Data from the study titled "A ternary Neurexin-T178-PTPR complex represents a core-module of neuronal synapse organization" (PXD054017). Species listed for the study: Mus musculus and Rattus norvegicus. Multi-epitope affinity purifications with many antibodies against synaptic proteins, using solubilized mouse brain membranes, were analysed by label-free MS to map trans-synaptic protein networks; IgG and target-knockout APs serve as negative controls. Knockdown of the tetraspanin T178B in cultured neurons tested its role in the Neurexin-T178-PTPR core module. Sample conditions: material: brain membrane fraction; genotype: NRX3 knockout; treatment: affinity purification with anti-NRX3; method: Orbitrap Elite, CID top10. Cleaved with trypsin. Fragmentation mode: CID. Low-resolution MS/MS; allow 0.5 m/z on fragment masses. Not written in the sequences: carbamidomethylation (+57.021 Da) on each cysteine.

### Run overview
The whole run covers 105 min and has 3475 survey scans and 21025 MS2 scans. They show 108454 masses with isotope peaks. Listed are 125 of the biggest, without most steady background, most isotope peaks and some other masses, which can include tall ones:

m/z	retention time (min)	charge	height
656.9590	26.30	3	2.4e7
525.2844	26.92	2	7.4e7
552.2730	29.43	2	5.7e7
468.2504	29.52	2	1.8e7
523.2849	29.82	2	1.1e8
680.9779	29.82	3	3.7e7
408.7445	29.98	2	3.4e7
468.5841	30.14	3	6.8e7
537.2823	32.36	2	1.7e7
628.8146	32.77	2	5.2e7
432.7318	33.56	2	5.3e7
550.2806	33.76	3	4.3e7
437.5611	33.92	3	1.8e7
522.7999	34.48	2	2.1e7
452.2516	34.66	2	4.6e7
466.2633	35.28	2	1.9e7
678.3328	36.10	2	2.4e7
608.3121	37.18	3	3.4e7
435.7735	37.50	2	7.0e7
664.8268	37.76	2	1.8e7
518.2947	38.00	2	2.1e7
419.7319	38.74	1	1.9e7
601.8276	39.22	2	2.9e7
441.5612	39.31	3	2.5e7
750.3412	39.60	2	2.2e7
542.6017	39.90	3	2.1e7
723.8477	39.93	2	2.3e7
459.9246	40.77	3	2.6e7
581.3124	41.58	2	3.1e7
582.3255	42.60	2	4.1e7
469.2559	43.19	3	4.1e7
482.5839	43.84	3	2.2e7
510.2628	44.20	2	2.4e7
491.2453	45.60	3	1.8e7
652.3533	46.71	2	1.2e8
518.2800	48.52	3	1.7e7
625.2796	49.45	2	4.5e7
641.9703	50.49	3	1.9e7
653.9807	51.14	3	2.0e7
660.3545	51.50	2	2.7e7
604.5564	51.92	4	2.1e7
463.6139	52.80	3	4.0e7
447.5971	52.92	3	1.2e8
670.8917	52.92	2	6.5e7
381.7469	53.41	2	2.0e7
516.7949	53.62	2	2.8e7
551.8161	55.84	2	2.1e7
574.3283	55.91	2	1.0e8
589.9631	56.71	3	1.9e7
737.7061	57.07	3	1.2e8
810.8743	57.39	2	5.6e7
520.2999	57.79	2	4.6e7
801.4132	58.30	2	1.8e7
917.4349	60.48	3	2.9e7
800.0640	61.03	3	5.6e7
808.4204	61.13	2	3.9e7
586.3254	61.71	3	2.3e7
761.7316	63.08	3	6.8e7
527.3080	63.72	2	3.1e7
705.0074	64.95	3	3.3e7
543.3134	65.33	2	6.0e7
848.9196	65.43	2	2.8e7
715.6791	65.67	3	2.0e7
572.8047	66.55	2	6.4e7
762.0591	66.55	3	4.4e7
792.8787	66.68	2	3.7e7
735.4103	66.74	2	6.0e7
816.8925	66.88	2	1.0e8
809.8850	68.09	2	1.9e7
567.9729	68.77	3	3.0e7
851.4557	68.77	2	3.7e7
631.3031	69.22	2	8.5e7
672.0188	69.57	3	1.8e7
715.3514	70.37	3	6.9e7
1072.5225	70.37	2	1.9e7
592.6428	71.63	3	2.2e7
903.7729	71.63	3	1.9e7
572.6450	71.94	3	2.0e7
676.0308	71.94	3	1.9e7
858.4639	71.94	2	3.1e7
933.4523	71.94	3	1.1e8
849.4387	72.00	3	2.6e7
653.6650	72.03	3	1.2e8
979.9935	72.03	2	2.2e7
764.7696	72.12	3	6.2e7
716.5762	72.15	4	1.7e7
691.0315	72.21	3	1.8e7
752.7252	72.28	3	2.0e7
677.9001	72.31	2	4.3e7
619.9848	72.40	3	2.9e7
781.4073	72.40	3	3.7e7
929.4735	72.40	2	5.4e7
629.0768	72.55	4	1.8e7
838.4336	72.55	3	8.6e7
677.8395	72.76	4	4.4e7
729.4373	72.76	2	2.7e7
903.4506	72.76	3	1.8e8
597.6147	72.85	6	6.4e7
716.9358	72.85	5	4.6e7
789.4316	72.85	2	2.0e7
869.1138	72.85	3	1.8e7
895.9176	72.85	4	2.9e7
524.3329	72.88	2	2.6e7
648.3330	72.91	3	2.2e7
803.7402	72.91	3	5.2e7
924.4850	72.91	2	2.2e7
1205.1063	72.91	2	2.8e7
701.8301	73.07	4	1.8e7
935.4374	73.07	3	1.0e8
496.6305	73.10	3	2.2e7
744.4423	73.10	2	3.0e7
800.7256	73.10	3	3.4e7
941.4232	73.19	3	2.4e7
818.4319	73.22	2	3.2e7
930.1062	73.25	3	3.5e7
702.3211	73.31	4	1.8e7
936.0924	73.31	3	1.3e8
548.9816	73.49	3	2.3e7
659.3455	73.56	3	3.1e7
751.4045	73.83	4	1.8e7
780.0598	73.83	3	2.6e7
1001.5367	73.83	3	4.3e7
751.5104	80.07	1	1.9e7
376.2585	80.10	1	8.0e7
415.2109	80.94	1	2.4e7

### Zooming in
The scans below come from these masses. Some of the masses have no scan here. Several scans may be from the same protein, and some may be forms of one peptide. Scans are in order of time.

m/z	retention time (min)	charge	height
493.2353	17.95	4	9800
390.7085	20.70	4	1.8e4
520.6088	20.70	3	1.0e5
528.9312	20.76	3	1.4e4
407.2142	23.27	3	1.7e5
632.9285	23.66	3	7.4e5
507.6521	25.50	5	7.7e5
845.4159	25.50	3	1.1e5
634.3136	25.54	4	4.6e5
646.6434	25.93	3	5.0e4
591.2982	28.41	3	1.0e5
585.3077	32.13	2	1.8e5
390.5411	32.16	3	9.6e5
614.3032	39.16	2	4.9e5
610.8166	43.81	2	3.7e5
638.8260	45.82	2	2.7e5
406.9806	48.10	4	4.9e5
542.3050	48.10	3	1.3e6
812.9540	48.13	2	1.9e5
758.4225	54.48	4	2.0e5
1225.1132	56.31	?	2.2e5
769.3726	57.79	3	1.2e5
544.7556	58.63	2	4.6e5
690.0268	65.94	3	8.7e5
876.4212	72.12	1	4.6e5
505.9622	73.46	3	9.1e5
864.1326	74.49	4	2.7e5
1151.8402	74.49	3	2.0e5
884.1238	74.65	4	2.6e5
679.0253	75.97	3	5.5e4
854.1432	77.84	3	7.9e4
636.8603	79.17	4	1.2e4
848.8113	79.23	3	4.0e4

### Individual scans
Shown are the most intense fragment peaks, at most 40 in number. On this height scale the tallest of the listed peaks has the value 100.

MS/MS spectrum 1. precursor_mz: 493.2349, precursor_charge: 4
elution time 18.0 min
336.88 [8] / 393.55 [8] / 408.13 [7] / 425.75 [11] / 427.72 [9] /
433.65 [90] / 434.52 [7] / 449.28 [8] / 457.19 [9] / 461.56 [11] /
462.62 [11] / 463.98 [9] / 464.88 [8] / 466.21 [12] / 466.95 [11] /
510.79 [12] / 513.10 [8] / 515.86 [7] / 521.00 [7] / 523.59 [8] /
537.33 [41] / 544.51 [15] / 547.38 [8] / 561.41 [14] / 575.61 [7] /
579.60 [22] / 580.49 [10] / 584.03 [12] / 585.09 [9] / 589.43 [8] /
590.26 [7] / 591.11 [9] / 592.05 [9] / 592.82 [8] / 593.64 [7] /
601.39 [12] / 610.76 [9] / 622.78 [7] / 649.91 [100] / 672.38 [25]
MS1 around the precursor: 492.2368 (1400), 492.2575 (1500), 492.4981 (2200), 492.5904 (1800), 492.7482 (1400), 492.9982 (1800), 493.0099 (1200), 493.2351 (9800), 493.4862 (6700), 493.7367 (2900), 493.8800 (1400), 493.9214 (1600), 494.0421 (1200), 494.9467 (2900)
Identified fragments: b6^2 = 336.88; y10^3 = 433.65; b8^2 = 449.28; y8^2 = 537.33; y9^2 = 601.39; y10^2 = 649.91; b6 = 672.38
Shortlist:
1. AKSEQQPQEEEEPERR (90%)
From: RalA-binding protein 1 (Ralbp1, Q62172, Mus musculus)

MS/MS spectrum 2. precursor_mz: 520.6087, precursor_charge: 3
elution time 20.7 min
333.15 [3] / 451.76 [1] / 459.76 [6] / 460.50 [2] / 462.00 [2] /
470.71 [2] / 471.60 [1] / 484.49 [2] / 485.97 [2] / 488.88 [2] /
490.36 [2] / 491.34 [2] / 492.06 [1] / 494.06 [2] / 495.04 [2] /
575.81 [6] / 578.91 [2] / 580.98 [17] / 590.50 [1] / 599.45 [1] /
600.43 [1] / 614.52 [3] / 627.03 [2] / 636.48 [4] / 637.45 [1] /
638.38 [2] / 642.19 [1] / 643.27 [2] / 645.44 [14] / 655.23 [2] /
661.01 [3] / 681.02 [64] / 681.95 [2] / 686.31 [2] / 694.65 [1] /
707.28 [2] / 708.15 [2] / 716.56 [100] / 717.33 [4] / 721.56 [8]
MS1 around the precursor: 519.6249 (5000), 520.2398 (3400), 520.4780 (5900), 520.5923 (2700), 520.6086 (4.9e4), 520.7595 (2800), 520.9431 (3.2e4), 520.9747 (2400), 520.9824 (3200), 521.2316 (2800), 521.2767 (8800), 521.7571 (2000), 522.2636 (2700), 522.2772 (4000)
Identified fragments: y3 = 333.15; y8^2 = 459.76; y10^2 = 580.98; y11^2 = 645.44; y12^2 = 681.02; y13^2 = 716.56
Shortlist:
1. KAAELETARQESAR (99%)
From: F-box only protein 41 (Fbxo41, Q6NS60, Mus musculus)

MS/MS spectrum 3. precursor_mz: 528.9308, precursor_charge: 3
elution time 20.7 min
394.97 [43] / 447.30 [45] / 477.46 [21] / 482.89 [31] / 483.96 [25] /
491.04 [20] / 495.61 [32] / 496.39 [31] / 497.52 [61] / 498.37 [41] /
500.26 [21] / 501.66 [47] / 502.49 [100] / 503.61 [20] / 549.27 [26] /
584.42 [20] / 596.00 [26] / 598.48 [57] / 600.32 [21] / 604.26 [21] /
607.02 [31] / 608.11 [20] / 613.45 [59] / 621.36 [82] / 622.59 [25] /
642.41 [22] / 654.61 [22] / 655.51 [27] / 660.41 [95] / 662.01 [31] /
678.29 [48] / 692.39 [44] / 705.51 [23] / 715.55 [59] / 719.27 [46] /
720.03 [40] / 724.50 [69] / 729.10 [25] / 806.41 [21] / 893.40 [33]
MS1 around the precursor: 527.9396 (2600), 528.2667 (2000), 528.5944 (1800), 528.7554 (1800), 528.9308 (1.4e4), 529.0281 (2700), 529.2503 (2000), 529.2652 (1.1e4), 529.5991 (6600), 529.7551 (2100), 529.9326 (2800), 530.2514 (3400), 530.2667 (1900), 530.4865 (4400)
Identified fragments: y7^2 = 447.30; y8^2 = 482.89; y4 = 549.27; y10^2 = 596.00; b5-17 = 604.26; b5 = 621.36; y11^2 = 660.41; y5 = 678.29; b6 = 692.39; y12^2 = 724.50; y6 = 806.41; y7 = 893.40
Shortlist:
1. HQELLASQENCKK (99%)
From: Nesprin-1 (Syne1, Q6ZWR6, Mus musculus)

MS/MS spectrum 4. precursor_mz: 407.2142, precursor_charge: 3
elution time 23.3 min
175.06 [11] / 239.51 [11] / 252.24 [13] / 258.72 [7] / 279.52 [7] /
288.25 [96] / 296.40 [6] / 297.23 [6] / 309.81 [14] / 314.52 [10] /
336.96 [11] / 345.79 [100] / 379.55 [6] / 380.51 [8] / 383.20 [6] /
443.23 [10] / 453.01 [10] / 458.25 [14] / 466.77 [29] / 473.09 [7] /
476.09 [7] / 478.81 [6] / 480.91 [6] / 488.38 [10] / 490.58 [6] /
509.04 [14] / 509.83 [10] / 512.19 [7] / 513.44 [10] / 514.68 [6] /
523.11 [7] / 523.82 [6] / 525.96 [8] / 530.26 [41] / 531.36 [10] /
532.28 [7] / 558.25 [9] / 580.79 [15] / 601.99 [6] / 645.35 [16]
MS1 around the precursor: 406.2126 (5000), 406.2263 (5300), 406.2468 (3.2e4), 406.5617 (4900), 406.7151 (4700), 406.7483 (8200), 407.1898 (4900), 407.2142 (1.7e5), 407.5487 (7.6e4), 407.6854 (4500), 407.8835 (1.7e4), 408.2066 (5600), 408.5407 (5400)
Identified fragments: y1 = 175.06; y2 or b4^2 = 288.25; b5^2 = 345.79; y6^2 = 380.51; b3-17 = 443.23; b7^2 = 466.77; y4 = 530.26; y4 iso1 = 531.36; y5 = 645.35
Shortlist:
1. RRFDDQNLR (99%)
From: Isoform 3 of Formin-like protein 2 (Fmnl2, A2APV2-3, Mus musculus) (or a close relative)

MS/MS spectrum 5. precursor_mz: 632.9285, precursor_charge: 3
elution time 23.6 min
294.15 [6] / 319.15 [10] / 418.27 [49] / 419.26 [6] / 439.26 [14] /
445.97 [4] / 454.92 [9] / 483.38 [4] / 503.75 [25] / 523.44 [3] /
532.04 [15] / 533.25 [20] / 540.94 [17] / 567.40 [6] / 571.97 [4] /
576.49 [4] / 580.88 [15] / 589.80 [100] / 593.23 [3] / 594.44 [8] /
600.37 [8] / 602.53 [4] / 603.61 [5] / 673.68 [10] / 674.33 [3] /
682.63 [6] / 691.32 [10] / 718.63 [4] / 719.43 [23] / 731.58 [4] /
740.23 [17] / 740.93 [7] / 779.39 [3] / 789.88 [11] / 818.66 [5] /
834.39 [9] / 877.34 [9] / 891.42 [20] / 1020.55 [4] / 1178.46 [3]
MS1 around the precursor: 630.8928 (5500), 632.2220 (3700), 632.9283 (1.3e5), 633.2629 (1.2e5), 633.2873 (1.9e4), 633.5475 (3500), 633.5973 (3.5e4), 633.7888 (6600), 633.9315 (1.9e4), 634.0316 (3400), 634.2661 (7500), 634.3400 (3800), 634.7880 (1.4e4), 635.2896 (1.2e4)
Identified fragments: b2 = 294.15; y3 = 319.15; y4 = 418.27; y4 iso1 = 419.26; b7^2 = 439.26; b8-98^2 = 454.92; b9-98^2 = 483.38; b8^2 = 503.75; b9^2 = 532.04; y5 = 533.25; b10-98^2 = 540.94; b10-18^2 or y16^3 = 580.88; b10^2 = 589.80; b5-98 = 593.23; b12-18^2 = 673.68; b12^2 = 682.63; b5 or b13-98^2 = 691.32; y7 = 719.43; b13^2 = 740.23; b14-98^2 = 740.93; b7-98 = 779.39; b14^2 = 789.88; y8 = 834.39; b7 = 877.34; y9 = 891.42; y10 = 1020.55; b10 = 1178.46
Shortlist:
1. RHS[Phospho]TEGEEGDVSDVGSR (75%)
2. RHST[Phospho]EGEEGDVSDVGSR (20%)
Too few site-determining ions to place the modification firmly.
From: F-box only protein 41 (Fbxo41, Q6NS60, Mus musculus)

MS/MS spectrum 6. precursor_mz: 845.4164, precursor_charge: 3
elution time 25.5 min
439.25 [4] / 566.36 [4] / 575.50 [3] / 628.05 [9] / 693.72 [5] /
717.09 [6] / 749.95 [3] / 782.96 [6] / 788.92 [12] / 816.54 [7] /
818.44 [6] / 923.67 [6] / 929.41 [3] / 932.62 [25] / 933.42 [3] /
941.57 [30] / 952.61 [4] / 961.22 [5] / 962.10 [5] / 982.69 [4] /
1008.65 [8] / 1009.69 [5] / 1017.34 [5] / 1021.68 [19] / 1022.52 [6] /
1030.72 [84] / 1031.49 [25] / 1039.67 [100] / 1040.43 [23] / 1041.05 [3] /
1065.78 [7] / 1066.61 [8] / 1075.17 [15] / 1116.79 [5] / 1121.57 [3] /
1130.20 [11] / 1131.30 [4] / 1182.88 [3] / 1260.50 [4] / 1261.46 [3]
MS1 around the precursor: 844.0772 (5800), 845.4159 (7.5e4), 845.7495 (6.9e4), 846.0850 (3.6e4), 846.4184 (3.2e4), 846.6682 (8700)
Identified fragments: b5-18 = 439.25; y9^2 = 575.50; y16^3 = 628.05; y12^2 = 749.95; y21^3 = 788.92; y6 = 818.44; y16-18^2 = 932.62; y16^2 = 941.57; y18-18^2 = 1030.72; y18^2 = 1039.67; y19^2 = 1075.17; b21^2 = 1130.20; y21^2 = 1182.88
Shortlist:
1. AVNTAPVPGQTPHDESDRRTETR (90%)
From: Synaptotagmin-7 (Syt7, A0A498WGM0, Mus musculus)

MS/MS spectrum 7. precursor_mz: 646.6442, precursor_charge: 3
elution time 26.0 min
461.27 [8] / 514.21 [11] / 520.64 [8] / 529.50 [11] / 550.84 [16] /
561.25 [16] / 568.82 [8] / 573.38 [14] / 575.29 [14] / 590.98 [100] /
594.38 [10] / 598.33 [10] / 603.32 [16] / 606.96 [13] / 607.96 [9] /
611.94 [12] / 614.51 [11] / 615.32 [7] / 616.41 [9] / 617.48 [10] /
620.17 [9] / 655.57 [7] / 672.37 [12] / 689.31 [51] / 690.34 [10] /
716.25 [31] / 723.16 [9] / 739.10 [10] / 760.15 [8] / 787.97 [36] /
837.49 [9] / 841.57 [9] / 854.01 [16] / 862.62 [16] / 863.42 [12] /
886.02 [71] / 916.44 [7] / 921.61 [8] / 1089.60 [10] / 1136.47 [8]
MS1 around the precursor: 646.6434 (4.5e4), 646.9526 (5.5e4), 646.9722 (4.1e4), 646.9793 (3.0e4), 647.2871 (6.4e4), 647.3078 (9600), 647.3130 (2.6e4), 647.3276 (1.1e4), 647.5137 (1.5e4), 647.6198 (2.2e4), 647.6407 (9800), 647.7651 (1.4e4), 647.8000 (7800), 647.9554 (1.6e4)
Identified fragments: y4 = 461.27; b11^2 = 568.82; y10^2 or b6-18 = 573.38; y5 = 575.29; b12-18^2 = 616.41; y6-17 = 672.37; y6 = 689.31; y6 iso1 = 690.34; y16^2 = 862.62; y8 = 916.44; b11 = 1136.47
Shortlist:
1. LTSTSTSDTQNINNSAQR (90%)
From: Fibroblast growth factor receptor substrate 2 (Frs2, Q8C180, Mus musculus)

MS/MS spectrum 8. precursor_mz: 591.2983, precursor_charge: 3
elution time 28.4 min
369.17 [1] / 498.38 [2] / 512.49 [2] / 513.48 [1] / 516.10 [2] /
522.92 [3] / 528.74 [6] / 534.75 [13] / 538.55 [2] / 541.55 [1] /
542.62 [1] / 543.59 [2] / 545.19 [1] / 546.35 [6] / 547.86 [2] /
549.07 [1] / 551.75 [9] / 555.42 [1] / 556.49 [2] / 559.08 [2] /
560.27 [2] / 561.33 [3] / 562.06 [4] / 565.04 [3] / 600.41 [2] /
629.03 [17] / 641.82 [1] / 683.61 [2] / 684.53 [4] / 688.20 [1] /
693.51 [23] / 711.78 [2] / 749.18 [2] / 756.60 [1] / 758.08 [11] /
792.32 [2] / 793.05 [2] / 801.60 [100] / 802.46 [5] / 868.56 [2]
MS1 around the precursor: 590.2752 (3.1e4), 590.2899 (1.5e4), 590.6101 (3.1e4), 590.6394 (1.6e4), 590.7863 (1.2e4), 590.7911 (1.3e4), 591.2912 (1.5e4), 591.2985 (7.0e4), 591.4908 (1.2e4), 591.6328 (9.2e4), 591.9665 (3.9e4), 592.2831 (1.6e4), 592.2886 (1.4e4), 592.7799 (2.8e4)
Identified fragments: y5 = 556.49; y14^2 = 629.03; y15-18^2 = 684.53; y15^2 = 693.51; y16^2 = 758.08; y17^2 = 801.60
Shortlist:
1. AVSEEGNDSAGGAALKAPK (90%)
From: Phosphodiesterase (Pde4d, E9PVU7, Mus musculus)

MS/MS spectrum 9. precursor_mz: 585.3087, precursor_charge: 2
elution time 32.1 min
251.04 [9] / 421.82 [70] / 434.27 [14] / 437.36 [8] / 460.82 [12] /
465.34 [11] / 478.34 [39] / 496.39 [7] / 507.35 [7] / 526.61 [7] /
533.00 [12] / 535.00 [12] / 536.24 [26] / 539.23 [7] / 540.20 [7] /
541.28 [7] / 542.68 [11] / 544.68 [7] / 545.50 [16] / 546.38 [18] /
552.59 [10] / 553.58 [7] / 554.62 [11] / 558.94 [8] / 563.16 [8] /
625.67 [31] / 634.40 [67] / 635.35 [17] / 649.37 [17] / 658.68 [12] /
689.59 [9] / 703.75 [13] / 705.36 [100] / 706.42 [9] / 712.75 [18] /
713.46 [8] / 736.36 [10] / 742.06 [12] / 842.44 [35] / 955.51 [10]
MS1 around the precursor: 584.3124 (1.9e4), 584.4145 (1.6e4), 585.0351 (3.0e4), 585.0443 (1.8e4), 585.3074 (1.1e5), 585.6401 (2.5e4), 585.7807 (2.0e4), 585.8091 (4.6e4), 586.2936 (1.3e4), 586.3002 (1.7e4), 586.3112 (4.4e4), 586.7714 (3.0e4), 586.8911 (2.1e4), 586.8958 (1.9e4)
Identified fragments: y7^2 = 421.82; y3 = 434.27; a4 = 437.36; b4 = 465.34; y8^2 = 478.34; y9^2 = 535.00; b5 = 536.24; y4 = 563.16; y5 = 634.40; y5 iso1 = 635.35; y6 = 705.36; y6 iso1 = 706.42; b7 = 736.36; y7 = 842.44; y8 = 955.51
Shortlist:
1. TLLHAAEVCR (99%)
From: F-box only protein 41 (Fbxo41, Q6NS60, Mus musculus)

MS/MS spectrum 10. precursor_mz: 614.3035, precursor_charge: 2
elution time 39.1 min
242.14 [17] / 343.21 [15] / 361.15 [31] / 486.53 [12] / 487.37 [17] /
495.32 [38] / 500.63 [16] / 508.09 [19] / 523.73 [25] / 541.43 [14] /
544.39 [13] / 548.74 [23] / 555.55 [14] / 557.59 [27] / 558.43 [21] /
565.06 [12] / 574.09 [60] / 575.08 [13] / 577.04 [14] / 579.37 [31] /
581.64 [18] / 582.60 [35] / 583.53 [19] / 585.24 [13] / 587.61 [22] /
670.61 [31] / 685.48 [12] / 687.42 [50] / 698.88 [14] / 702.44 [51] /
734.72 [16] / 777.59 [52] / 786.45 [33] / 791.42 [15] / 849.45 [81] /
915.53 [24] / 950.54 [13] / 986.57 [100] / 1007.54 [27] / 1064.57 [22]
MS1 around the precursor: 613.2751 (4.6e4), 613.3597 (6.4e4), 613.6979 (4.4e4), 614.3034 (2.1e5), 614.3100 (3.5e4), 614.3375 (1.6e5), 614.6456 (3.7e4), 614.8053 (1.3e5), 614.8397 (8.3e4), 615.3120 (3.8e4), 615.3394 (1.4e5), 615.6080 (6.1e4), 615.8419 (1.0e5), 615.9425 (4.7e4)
Identified fragments: y3-18 = 343.21; y3 or b4-18 = 361.15; y6 = 702.44; y7 = 849.45; y8 = 950.54; y9 = 1007.54; y10 = 1064.57
Shortlist:
1. YGGTFQNVS[Formyl]VK (85%)
From: AP-2 complex subunit alpha-2 (Ap2a2, P17427, Mus musculus)

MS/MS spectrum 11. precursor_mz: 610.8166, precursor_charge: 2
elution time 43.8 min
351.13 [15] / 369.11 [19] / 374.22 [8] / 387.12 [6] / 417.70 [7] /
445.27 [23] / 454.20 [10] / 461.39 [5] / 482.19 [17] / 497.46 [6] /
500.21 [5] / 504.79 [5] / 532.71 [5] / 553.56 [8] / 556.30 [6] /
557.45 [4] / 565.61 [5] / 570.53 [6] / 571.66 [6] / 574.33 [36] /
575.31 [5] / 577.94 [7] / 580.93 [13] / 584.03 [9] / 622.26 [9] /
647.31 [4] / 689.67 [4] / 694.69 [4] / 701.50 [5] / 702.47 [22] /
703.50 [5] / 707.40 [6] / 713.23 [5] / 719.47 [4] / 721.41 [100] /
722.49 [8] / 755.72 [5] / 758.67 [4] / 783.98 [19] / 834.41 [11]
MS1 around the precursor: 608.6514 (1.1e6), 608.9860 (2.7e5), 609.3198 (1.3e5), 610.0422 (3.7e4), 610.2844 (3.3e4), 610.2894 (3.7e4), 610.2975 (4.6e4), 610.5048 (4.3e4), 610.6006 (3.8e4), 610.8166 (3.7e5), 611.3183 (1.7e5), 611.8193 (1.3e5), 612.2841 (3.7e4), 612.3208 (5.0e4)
Identified fragments: b4-18 = 369.11; y3 = 374.22; b4 = 387.12; y7^2 = 417.70; y4 = 445.27; b5-18 = 482.19; b5 = 500.21; y9^2 = 504.79; y5-18 = 556.30; y5 = 574.33; y5 iso1 = 575.31; b6 = 647.31; y6 = 721.41; y6 iso1 = 722.49; y7 = 834.41
Shortlist:
1. [Gln->pyro-Glu]-QTSSIFEAAKR (99%)
From: Patatin-like phospholipase domain-containing protein 6 (Pnpla6, Q3TRM4, Mus musculus)

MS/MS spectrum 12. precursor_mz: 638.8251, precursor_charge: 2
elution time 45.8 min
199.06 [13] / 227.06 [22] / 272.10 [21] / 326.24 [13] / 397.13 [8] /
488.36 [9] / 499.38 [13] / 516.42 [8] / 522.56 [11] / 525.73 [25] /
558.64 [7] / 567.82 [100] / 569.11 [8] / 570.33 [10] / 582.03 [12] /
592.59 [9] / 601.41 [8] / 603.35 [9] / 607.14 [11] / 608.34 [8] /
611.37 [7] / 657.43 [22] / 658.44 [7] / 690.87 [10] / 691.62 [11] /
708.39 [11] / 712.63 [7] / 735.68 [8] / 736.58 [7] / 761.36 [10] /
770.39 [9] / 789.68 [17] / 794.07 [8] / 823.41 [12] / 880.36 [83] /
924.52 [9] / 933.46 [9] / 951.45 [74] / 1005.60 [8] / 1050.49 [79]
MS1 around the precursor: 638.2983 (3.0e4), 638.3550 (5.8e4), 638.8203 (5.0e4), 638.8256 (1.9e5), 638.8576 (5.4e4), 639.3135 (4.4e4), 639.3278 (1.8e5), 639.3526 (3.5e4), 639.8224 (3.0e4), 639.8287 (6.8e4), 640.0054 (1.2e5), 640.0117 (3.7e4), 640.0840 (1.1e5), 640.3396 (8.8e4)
Identified fragments: a2 = 199.06; b2 = 227.06; b3 = 326.24; b4 = 397.13; y10^2 = 525.73; y5 = 607.14; y6 = 708.39; y7 = 823.41; y8 = 880.36; y9-18 = 933.46; y9 = 951.45; y10 = 1050.49
Shortlist:
1. ILVAGDTMDS[Formyl]VK (70%)
2. ILVAGDT[Formyl]MDSVK (10%)
Too few site-determining ions to place the modification firmly.
From: AP-2 complex subunit alpha-2 (Ap2a2, P17427, Mus musculus)

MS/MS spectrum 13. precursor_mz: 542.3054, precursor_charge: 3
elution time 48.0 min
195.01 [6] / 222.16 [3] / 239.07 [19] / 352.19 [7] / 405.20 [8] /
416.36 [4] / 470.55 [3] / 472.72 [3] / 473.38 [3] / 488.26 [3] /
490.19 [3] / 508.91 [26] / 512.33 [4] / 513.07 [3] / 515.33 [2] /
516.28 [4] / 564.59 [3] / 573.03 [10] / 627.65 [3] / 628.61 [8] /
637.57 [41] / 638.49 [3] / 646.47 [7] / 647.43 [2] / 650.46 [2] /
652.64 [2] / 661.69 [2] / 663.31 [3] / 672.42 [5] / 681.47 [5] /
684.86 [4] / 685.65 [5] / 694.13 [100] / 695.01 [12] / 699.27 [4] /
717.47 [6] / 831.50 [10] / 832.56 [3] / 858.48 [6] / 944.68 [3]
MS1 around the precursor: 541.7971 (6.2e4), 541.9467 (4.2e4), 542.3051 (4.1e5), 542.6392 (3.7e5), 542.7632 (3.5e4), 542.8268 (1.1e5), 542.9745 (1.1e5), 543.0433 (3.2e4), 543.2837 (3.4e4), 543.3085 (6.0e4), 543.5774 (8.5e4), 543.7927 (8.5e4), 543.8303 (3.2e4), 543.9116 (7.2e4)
Identified fragments: b2 = 239.07; b3 = 352.19; y3 = 405.20; y7^2 = 416.36; y8^2 = 472.72; y13^3 = 508.91; y4-18 = 515.33; y4-17 = 516.28; y10^2 = 573.03; y11^2 = 637.57; y5 = 646.47; y5 iso1 = 647.43; b6 = 681.47; y12^2 = 694.13; y6 = 717.47; y7 = 831.50; y7 iso1 = 832.56; y8 = 944.68
Shortlist:
1. THIETVINALKTER (99%)
From: AP-2 complex subunit alpha-2 (Ap2a2, P17427, Mus musculus)

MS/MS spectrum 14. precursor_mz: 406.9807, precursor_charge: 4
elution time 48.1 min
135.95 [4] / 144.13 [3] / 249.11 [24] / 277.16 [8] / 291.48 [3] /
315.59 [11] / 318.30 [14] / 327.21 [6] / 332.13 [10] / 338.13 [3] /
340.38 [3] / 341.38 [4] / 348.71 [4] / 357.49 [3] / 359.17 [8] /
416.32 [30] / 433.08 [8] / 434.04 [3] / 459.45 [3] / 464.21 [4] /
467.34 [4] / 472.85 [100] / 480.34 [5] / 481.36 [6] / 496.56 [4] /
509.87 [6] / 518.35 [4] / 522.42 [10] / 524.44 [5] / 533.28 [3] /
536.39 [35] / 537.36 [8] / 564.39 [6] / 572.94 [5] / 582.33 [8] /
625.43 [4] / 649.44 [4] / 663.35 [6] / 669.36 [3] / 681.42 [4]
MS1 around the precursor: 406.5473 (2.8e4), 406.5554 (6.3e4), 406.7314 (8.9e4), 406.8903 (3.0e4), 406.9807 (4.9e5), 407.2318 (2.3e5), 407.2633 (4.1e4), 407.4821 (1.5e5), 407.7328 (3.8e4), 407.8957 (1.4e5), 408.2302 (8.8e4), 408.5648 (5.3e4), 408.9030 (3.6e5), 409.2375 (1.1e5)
Same neutral mass as scan 13, in a different charge state and at about the same time. Shared peaks include that scan's b6, y7^2, y8^2 and y10^2.
Identified fragments: y8^3 = 315.59; b6-18^2 = 332.13; y7^2 = 416.32; y8^2 = 472.85; y9^2 = 522.42; y4 = 533.28; y10^2 = 572.94; b5 = 582.33; b6-18 = 663.35; b6 = 681.42
Shortlist:
1. THIETVINALKTER (90%)
From: AP-2 complex subunit alpha-2 (Ap2a2, P17427, Mus musculus)

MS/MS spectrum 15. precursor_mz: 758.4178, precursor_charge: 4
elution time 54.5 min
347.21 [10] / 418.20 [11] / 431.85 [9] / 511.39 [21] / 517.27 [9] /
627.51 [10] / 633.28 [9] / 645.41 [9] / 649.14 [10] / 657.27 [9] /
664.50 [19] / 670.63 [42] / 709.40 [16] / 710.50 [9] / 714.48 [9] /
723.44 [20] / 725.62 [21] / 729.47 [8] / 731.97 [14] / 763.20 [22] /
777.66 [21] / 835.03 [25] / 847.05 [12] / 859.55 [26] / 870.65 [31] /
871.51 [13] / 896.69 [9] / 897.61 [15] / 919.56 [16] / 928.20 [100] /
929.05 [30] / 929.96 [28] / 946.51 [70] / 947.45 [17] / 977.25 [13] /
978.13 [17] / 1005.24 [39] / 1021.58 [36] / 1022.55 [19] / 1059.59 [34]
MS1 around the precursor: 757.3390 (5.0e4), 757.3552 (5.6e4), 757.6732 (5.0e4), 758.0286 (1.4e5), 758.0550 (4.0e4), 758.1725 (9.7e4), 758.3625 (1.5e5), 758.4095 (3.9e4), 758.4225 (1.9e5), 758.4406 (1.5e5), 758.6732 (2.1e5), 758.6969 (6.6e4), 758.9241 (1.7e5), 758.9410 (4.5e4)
Identified fragments: b7^2 = 431.85; y10^2 = 511.39; y7 = 709.40; y7 iso1 = 710.50; b13^2 = 763.20; b15^2 = 847.05; b16^2 = 897.61; b18^2 = 1005.24; y10 = 1021.58; y10 iso1 = 1022.55; a9 = 1059.59
Shortlist:
1. RGDHPWIPKPVQIPATSQ[Deamidated]PSQPVLGVPK (40%)
2. RGDHPWIPKPVQ[Deamidated]IPATSQPSQPVLGVPK (10%)
3. RGDHPWIPKPVQIPATSQPSQ[Deamidated]PVLGVPK (10%)
4. RGDHPWIPKPVQIPATSQPSQPVLGVPK isolated at M+1 (5%)
From: Microtubule-associated protein 6 (Map6, Q7TSJ2, Mus musculus), if the peptide is right

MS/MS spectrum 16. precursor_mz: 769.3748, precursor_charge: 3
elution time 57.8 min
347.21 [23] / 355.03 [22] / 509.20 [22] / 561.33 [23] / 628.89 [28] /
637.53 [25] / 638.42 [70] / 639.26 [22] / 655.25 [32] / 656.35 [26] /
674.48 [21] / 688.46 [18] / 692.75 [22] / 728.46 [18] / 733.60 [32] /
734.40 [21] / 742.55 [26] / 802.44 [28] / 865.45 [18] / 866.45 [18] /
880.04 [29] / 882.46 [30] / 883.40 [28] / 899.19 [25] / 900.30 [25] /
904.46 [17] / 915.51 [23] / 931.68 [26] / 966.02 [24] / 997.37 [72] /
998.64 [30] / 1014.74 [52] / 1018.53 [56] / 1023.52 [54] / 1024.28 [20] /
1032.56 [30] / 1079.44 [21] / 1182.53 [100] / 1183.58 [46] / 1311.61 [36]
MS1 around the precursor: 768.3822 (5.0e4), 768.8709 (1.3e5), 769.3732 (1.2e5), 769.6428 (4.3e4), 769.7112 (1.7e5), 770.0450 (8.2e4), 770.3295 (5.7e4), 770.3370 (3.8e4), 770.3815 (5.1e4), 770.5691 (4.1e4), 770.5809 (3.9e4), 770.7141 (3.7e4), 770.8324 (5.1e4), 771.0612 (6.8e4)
Identified fragments: y5 = 561.33; y11-18^2 = 628.89; y6 = 674.48; b12^2 = 688.46; y7 = 802.44; y15^2 = 880.04; b8 = 904.46; y16^2 = 915.51; y8 = 931.68; y9 = 1018.53; y18^2 = 1023.52; b9 = 1032.56
Shortlist:
1. MEDTAKDLQQQSEQLDSVLK (99%)
From: Synaptosomal-associated protein 47 (Snap47, Q8R570, Mus musculus)

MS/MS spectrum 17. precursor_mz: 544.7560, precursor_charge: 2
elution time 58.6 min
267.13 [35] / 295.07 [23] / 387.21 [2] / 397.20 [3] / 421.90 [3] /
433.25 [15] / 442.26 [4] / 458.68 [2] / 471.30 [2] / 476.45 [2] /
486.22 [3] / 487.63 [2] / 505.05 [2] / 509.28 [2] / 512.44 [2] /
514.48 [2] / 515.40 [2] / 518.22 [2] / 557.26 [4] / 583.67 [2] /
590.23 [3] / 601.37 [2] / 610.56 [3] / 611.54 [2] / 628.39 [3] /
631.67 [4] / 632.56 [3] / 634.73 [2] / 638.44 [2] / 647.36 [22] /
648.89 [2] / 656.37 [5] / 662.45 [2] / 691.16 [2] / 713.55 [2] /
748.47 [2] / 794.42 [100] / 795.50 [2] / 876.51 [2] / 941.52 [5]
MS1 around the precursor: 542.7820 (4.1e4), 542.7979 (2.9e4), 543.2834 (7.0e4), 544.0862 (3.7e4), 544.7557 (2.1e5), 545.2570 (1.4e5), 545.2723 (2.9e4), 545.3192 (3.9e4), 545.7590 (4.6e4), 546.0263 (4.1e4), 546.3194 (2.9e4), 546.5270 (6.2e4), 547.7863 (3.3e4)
Identified fragments: a2 = 267.13; b2 = 295.07; y4 = 433.25; b3 = 442.26; b4 = 557.26; a5 = 628.39; y6 = 647.36; b5 = 656.37; y7 = 794.42; y7 iso1 = 795.50; y8 = 941.52
Shortlist:
1. FFFDVGS[Formyl]NK (85%)
From: Transcriptional activator protein Pur-alpha (Pura, P42669, Mus musculus)

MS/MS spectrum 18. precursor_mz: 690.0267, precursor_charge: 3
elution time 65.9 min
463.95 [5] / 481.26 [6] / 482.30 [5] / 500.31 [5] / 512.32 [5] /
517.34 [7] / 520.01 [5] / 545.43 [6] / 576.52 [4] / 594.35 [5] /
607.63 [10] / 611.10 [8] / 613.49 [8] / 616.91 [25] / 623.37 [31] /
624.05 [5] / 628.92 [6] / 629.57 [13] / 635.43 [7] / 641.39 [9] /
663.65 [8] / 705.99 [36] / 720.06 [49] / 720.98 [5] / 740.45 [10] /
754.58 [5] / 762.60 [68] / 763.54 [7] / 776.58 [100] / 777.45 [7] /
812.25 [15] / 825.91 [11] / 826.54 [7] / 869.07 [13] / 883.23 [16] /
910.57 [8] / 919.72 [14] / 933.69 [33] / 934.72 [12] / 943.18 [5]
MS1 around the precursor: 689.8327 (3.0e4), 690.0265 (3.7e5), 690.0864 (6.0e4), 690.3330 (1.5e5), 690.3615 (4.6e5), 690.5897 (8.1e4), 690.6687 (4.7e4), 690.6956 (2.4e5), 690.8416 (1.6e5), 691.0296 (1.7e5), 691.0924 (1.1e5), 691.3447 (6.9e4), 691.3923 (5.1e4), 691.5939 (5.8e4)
Identified fragments: b5-17 = 500.31; y4 = 512.32; b5 = 517.34; y10^2 = 520.01; y11^2 = 576.52; b6-17 = 613.49; y5 = 641.39; y14^2 = 720.06; y6 = 740.45; y15^2 = 776.58; y16^2 = 825.91; y17^2 = 883.23; y8 = 910.57; y18^2 = 933.69
Shortlist:
1. TTTNVLGDS[Formyl]LGAGIVEHLSR (50%)
2. TTT[Formyl]NVLGDSLGAGIVEHLSR (10%)
3. T[Formyl]TTNVLGDSLGAGIVEHLSR (10%)
4. TT[Formyl]TNVLGDSLGAGIVEHLSR (10%)
Too few site-determining ions to place the modification firmly.
From: Excitatory amino acid transporter 1 (Slc1a3, P56564, Mus musculus), if the peptide is right

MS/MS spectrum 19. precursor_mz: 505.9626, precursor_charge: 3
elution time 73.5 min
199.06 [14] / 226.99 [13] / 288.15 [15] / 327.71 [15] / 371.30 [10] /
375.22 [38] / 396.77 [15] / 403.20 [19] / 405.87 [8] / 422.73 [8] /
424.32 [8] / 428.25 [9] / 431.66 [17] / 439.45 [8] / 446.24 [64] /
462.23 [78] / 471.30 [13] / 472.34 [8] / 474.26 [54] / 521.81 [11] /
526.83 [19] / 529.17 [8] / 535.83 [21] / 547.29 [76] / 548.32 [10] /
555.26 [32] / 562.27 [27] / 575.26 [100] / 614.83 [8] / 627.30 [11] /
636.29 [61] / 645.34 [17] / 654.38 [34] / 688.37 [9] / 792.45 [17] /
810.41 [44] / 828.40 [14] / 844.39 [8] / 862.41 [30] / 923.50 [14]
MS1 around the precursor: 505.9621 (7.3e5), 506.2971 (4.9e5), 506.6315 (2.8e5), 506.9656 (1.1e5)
Identified fragments: a2 = 199.06; b2 = 226.99; y2 = 288.15; b6^2 = 327.71; b7^2 = 371.30; y3 = 375.22; b8-18^2 = 405.87; y8-18^2 = 422.73; y4-18 = 428.25; y8^2 = 431.66; y4 = 446.24; b9-18^2 = 462.23; b9^2 = 471.30; b10-18^2 = 526.83; b10^2 = 535.83; b5 = 555.26; b11-18^2 = 562.27; y5 = 575.26; b12^2 = 614.83; b6-18 or y12-18^2 = 636.29; y12^2 = 645.34; b6 = 654.38; y6 = 688.37; b8-18 = 810.41; b8 = 828.40; y8-18 = 844.39; y8 = 862.41; b9-18 = 923.50
Shortlist:
1. LISQIVSSIT[Formyl]ASLR (75%)
2. LISQIVSSITAS[Formyl]LR (15%)
Too few site-determining ions to place the modification firmly.
From: Tubulin alpha-1B chain (Tuba1b, P05213, Mus musculus) (or a close relative)

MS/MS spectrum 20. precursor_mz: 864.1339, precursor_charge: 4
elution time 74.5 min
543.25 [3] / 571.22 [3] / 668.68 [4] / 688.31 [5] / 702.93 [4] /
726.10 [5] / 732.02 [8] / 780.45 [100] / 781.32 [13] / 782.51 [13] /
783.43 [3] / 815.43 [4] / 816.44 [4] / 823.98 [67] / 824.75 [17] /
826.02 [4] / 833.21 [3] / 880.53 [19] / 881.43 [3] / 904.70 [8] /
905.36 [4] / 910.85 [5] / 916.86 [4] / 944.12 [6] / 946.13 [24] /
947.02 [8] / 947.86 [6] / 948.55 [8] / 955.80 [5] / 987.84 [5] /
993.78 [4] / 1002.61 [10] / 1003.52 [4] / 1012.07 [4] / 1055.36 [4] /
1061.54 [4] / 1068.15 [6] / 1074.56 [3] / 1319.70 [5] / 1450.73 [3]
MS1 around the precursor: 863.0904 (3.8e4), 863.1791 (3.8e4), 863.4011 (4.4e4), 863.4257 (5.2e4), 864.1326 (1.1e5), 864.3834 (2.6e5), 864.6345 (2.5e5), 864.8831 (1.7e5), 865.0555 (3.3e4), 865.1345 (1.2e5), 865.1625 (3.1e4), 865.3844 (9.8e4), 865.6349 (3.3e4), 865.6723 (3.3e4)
Identified fragments: b7 = 688.31; y13^2 = 732.02; y14^2 = 780.45; b15^2 = 782.51; y15^2 = 823.98; y16^2 = 880.53; b17^2 = 904.70; y17^2 = 946.13; b10 or y18^2 = 1002.61; y19^2 = 1068.15; b14 = 1450.73
Shortlist:
1. SSVSDLVNSLTSEMLMLSPGSEEDEAHEGCSR (90%)
From: Synaptotagmin-7 (Syt7, A0A498WGM0, Mus musculus)

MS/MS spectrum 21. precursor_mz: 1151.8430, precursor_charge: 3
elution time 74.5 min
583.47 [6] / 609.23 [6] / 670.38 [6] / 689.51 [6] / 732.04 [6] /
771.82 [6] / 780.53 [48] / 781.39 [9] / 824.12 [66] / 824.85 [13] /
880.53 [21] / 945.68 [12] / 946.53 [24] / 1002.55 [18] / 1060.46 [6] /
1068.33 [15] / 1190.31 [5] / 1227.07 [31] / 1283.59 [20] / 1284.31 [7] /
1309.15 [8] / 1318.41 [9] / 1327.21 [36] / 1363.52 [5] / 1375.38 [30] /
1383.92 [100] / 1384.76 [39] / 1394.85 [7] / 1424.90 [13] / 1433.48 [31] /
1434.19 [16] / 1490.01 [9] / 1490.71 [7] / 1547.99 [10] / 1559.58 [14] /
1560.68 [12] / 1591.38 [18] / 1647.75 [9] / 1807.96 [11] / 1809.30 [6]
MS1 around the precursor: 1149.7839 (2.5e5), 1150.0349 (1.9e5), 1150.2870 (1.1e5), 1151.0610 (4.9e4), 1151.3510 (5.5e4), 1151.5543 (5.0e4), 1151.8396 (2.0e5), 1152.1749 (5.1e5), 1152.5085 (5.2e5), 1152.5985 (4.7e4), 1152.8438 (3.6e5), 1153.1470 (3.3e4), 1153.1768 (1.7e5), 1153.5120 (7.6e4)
Same neutral mass as scan 20, at another charge and at about the same time. The peaks in common include scan 20's y13^2, y14^2, y15^2 and y16^2.
Identified fragments: b7-18 = 670.38; y13^2 = 732.04; y14^2 = 780.53; y15^2 = 824.12; y16^2 = 880.53; y17^2 or y8 = 945.68; b10 or y18^2 = 1002.55; y9 = 1060.46; y19^2 or b21^2 = 1068.33; y11 = 1318.41; y25^2 = 1383.92; y26^2 = 1433.48; y27^2 = 1490.01; y14 = 1559.58; y14 iso1 = 1560.68; b17 = 1807.96
Shortlist:
1. SSVSDLVNSLTSEMLMLSPGSEEDEAHEGCSR (90%)
From: Synaptotagmin-7 (Syt7, A0A498WGM0, Mus musculus)

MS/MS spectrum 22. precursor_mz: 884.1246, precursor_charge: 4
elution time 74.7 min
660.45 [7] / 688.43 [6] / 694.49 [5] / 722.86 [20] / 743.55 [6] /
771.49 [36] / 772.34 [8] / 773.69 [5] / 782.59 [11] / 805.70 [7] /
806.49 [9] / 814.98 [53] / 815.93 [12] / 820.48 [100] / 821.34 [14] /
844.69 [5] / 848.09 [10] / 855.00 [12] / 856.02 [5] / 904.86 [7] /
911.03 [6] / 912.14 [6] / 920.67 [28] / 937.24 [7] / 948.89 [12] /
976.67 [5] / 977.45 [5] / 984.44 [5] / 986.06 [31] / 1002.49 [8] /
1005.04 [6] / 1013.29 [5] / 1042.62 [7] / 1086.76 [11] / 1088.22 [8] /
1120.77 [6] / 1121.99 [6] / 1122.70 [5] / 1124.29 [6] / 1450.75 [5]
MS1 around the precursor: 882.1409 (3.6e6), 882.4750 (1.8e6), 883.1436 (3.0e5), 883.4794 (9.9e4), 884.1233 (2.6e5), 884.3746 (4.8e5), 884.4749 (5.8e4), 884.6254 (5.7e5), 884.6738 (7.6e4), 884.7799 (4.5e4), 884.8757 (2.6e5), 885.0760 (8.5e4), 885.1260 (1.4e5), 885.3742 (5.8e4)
Relative to scan 20, the neutral mass is about 79.96 Da heavier. The peaks in common include that scan's b7 and b14. Moved by the same mass, divided by the ion's charge: that scan's y14^2 to 820.48, y16^2 to 920.67, y17^2 to 986.06.
Identified fragments: b7 = 688.43; y12-98^2 = 694.49; y13-98^2 = 722.86; y14-98^2 = 771.49; y15-98^2 = 814.98; y14^2 = 820.48; b16^2 = 848.09; y16^2 = 920.67; b10-18 = 984.44; y17^2 = 986.06; b10 = 1002.49; b22-98^2 = 1124.29; b14 = 1450.75
Shortlist:
1. SSVSDLVNSLTSEMLMLSPGS[Phospho]EEDEAHEGCSR (65%)
2. SSVSDLVNSLTSEMLMLSPGSEEDEAHEGCS[Phospho]R (15%)
Too few site-determining ions to place the modification firmly.
From: Synaptotagmin-7 (Syt7, A0A498WGM0, Mus musculus), if the peptide is right

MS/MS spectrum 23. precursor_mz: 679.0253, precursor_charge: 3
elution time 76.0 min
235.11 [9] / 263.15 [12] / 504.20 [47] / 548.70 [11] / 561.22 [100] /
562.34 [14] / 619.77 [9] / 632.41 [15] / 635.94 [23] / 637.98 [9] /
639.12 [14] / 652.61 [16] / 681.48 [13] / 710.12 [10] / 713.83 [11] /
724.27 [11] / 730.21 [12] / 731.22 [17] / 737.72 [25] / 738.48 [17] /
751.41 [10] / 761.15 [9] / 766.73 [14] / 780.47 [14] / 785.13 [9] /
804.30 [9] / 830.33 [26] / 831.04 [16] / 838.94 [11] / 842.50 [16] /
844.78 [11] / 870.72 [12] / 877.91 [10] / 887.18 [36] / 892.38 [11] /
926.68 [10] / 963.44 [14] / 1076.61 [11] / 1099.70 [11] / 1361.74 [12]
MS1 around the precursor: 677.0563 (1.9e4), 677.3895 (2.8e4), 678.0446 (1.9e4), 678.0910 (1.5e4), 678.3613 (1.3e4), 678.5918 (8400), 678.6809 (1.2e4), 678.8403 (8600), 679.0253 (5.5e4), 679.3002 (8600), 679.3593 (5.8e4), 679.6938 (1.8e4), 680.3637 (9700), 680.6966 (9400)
Identified fragments: a2 = 235.11; b2 = 263.15; y5 = 504.20; y6 or b5 = 561.22; y13-18^2 = 619.77; b13^2 = 681.48; y15^2 or b14^2 = 737.72; b15^2 = 766.73; y17^2 = 830.33; y18^2 = 887.18; b8 = 892.38; b9 = 963.44; b10 = 1076.61; b13 = 1361.74
Shortlist:
1. DFLGQAFLALGEVIGGQGSR (90%)
From: Copine-9 (Cpne9, Q1RLL3, Mus musculus)

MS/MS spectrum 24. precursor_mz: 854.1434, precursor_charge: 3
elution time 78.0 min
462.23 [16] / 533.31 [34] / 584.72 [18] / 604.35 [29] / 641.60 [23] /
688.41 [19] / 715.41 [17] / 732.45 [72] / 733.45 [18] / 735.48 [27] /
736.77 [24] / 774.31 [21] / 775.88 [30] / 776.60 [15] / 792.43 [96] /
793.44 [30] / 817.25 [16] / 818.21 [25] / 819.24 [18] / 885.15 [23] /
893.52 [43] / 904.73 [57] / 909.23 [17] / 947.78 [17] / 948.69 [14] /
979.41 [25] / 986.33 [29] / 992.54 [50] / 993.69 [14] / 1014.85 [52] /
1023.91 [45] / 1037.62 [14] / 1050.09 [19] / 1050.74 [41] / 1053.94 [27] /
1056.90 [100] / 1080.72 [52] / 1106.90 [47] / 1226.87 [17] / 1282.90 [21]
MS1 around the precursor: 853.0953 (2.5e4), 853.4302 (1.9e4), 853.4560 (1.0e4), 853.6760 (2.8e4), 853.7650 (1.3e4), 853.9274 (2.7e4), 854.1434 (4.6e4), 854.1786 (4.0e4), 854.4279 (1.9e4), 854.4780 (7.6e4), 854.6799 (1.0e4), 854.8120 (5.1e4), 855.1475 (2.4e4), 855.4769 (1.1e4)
Identified fragments: y4 = 462.23; y5 = 533.31; y6 = 604.35; b11^2 = 641.60; b6-17 = 715.41; b6 = 732.45; b6 iso1 = 733.45; y7 = 735.48; y8 = 792.43; y8 iso1 = 793.44; b16^2 = 885.15; y9 = 893.52; b17-18^2 = 904.73; b18^2 = 979.41; y10 = 992.54; y10 iso1 = 993.69; b19^2 = 1014.85; b9-18 = 1037.62; b20^2 = 1050.09; b21^2 = 1106.90
Shortlist:
1. MLQM[Oxidation]LVLPLIISSLVTGMAALDSK (50%)
2. M[Oxidation]LQMLVLPLIISSLVTGMAALDSK (40%)
Too few site-determining ions to place the modification firmly.
From: Excitatory amino acid transporter 1 (Slc1a3, P56564, Mus musculus)

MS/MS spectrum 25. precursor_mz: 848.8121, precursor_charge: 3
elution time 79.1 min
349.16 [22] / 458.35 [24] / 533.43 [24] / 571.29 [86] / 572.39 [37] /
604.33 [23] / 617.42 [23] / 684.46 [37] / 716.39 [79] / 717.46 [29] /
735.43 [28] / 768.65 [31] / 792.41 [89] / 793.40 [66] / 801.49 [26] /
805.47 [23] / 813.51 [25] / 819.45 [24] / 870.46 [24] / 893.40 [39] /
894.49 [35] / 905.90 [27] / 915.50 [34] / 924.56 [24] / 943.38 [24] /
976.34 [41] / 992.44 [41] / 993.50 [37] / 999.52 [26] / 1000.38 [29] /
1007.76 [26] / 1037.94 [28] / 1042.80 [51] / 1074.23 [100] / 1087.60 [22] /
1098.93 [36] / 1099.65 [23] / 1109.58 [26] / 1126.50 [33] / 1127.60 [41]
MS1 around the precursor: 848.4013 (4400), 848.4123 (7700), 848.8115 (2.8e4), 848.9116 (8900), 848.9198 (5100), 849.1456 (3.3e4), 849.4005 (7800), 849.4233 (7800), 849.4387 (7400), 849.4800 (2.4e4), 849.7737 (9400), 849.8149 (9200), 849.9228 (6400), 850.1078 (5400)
Identified fragments: y3 = 349.16; y5 = 533.43; y6 = 604.33; b5 = 617.42; b6 = 716.39; b6 iso1 = 717.46; y7 = 735.43; y8 = 792.41; y9 = 893.40; b17^2 or y18-18^2 = 905.90; y18^2 = 915.50; y10 = 992.44; y11-18 = 1087.60; b21^2 = 1098.93
Shortlist:
1. MLQMLVLPLIISSLVTGMAALDSK (90%)
From: Excitatory amino acid transporter 1 (Slc1a3, P56564, Mus musculus)

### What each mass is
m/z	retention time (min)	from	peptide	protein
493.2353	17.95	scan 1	AKSEQQPQEEEEPERR	Ralbp1
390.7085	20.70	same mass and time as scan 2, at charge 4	KAAELETARQESAR	Fbxo41
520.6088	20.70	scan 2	KAAELETARQESAR	Fbxo41
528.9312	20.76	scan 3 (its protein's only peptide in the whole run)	HQELLASQENCKK	Syne1 (rests on one peptide)
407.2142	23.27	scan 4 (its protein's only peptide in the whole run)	RRFDDQNLR	Fmnl2 (or a close relative) (rests on one peptide)
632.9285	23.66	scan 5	RHS[Phospho]TEGEEGDVSDVGSR (site uncertain)	Fbxo41
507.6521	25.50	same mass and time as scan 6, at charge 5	AVNTAPVPGQTPHDESDRRTETR	Syt7
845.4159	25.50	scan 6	AVNTAPVPGQTPHDESDRRTETR	Syt7
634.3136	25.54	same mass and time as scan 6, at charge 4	AVNTAPVPGQTPHDESDRRTETR	Syt7
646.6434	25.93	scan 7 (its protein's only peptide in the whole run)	LTSTSTSDTQNINNSAQR	Frs2 (rests on one peptide)
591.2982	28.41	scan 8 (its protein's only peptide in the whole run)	AVSEEGNDSAGGAALKAPK	Pde4d (rests on one peptide)
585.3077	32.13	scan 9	TLLHAAEVCR	Fbxo41
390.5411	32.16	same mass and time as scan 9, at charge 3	TLLHAAEVCR	Fbxo41
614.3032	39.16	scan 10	YGGTFQNVS[Formyl]VK	Ap2a2
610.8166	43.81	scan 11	[Gln->pyro-Glu]-QTSSIFEAAKR	Pnpla6
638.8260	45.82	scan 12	ILVAGDTMDS[Formyl]VK (site uncertain)	Ap2a2
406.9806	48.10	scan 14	THIETVINALKTER	Ap2a2
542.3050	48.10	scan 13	THIETVINALKTER	Ap2a2
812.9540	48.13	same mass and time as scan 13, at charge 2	THIETVINALKTER	Ap2a2
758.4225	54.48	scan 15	RGDHPWIPKPVQIPATSQ[Deamidated]PSQPVLGVPK (only a guess)	Map6, if the peptide is right
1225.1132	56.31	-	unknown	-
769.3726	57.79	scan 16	MEDTAKDLQQQSEQLDSVLK	Snap47
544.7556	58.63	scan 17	FFFDVGS[Formyl]NK	Pura
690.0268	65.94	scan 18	TTTNVLGDS[Formyl]LGAGIVEHLSR (only a guess)	Slc1a3, if the peptide is right
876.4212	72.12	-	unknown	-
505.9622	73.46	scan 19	LISQIVSSIT[Formyl]ASLR (site uncertain)	Tuba1b (or a close relative)
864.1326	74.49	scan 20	SSVSDLVNSLTSEMLMLSPGSEEDEAHEGCSR	Syt7
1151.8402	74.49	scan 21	SSVSDLVNSLTSEMLMLSPGSEEDEAHEGCSR	Syt7
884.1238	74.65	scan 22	SSVSDLVNSLTSEMLMLSPGS[Phospho]EEDEAHEGCSR (uncertain)	Syt7, if the peptide is right
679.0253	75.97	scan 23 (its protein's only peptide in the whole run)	DFLGQAFLALGEVIGGQGSR	Cpne9 (rests on one peptide)
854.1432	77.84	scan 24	MLQM[Oxidation]LVLPLIISSLVTGMAALDSK (site uncertain)	Slc1a3
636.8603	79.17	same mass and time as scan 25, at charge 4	MLQMLVLPLIISSLVTGMAALDSK	Slc1a3
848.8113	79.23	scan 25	MLQMLVLPLIISSLVTGMAALDSK	Slc1a3

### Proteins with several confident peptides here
- Scans 2, 5 and 9: 3 peptides of F-box only protein 41 (Fbxo41, Q6NS60, Mus musculus). These scans cover residues 242-255, 474-490 and 566-575 of its 873 residues.
- Scans 6, 20 and 21: 2 peptides of Synaptotagmin-7 (Syt7, A0A498WGM0, Mus musculus). These scans cover residues 363-417 of its 687 residues. Scan 22 may belong here too.
- Scans 10, 12, 13 and 14: 3 peptides of AP-2 complex subunit alpha-2 (Ap2a2, P17427, Mus musculus). These scans cover residues 154-165, 367-380 and 807-817 of its 938 residues.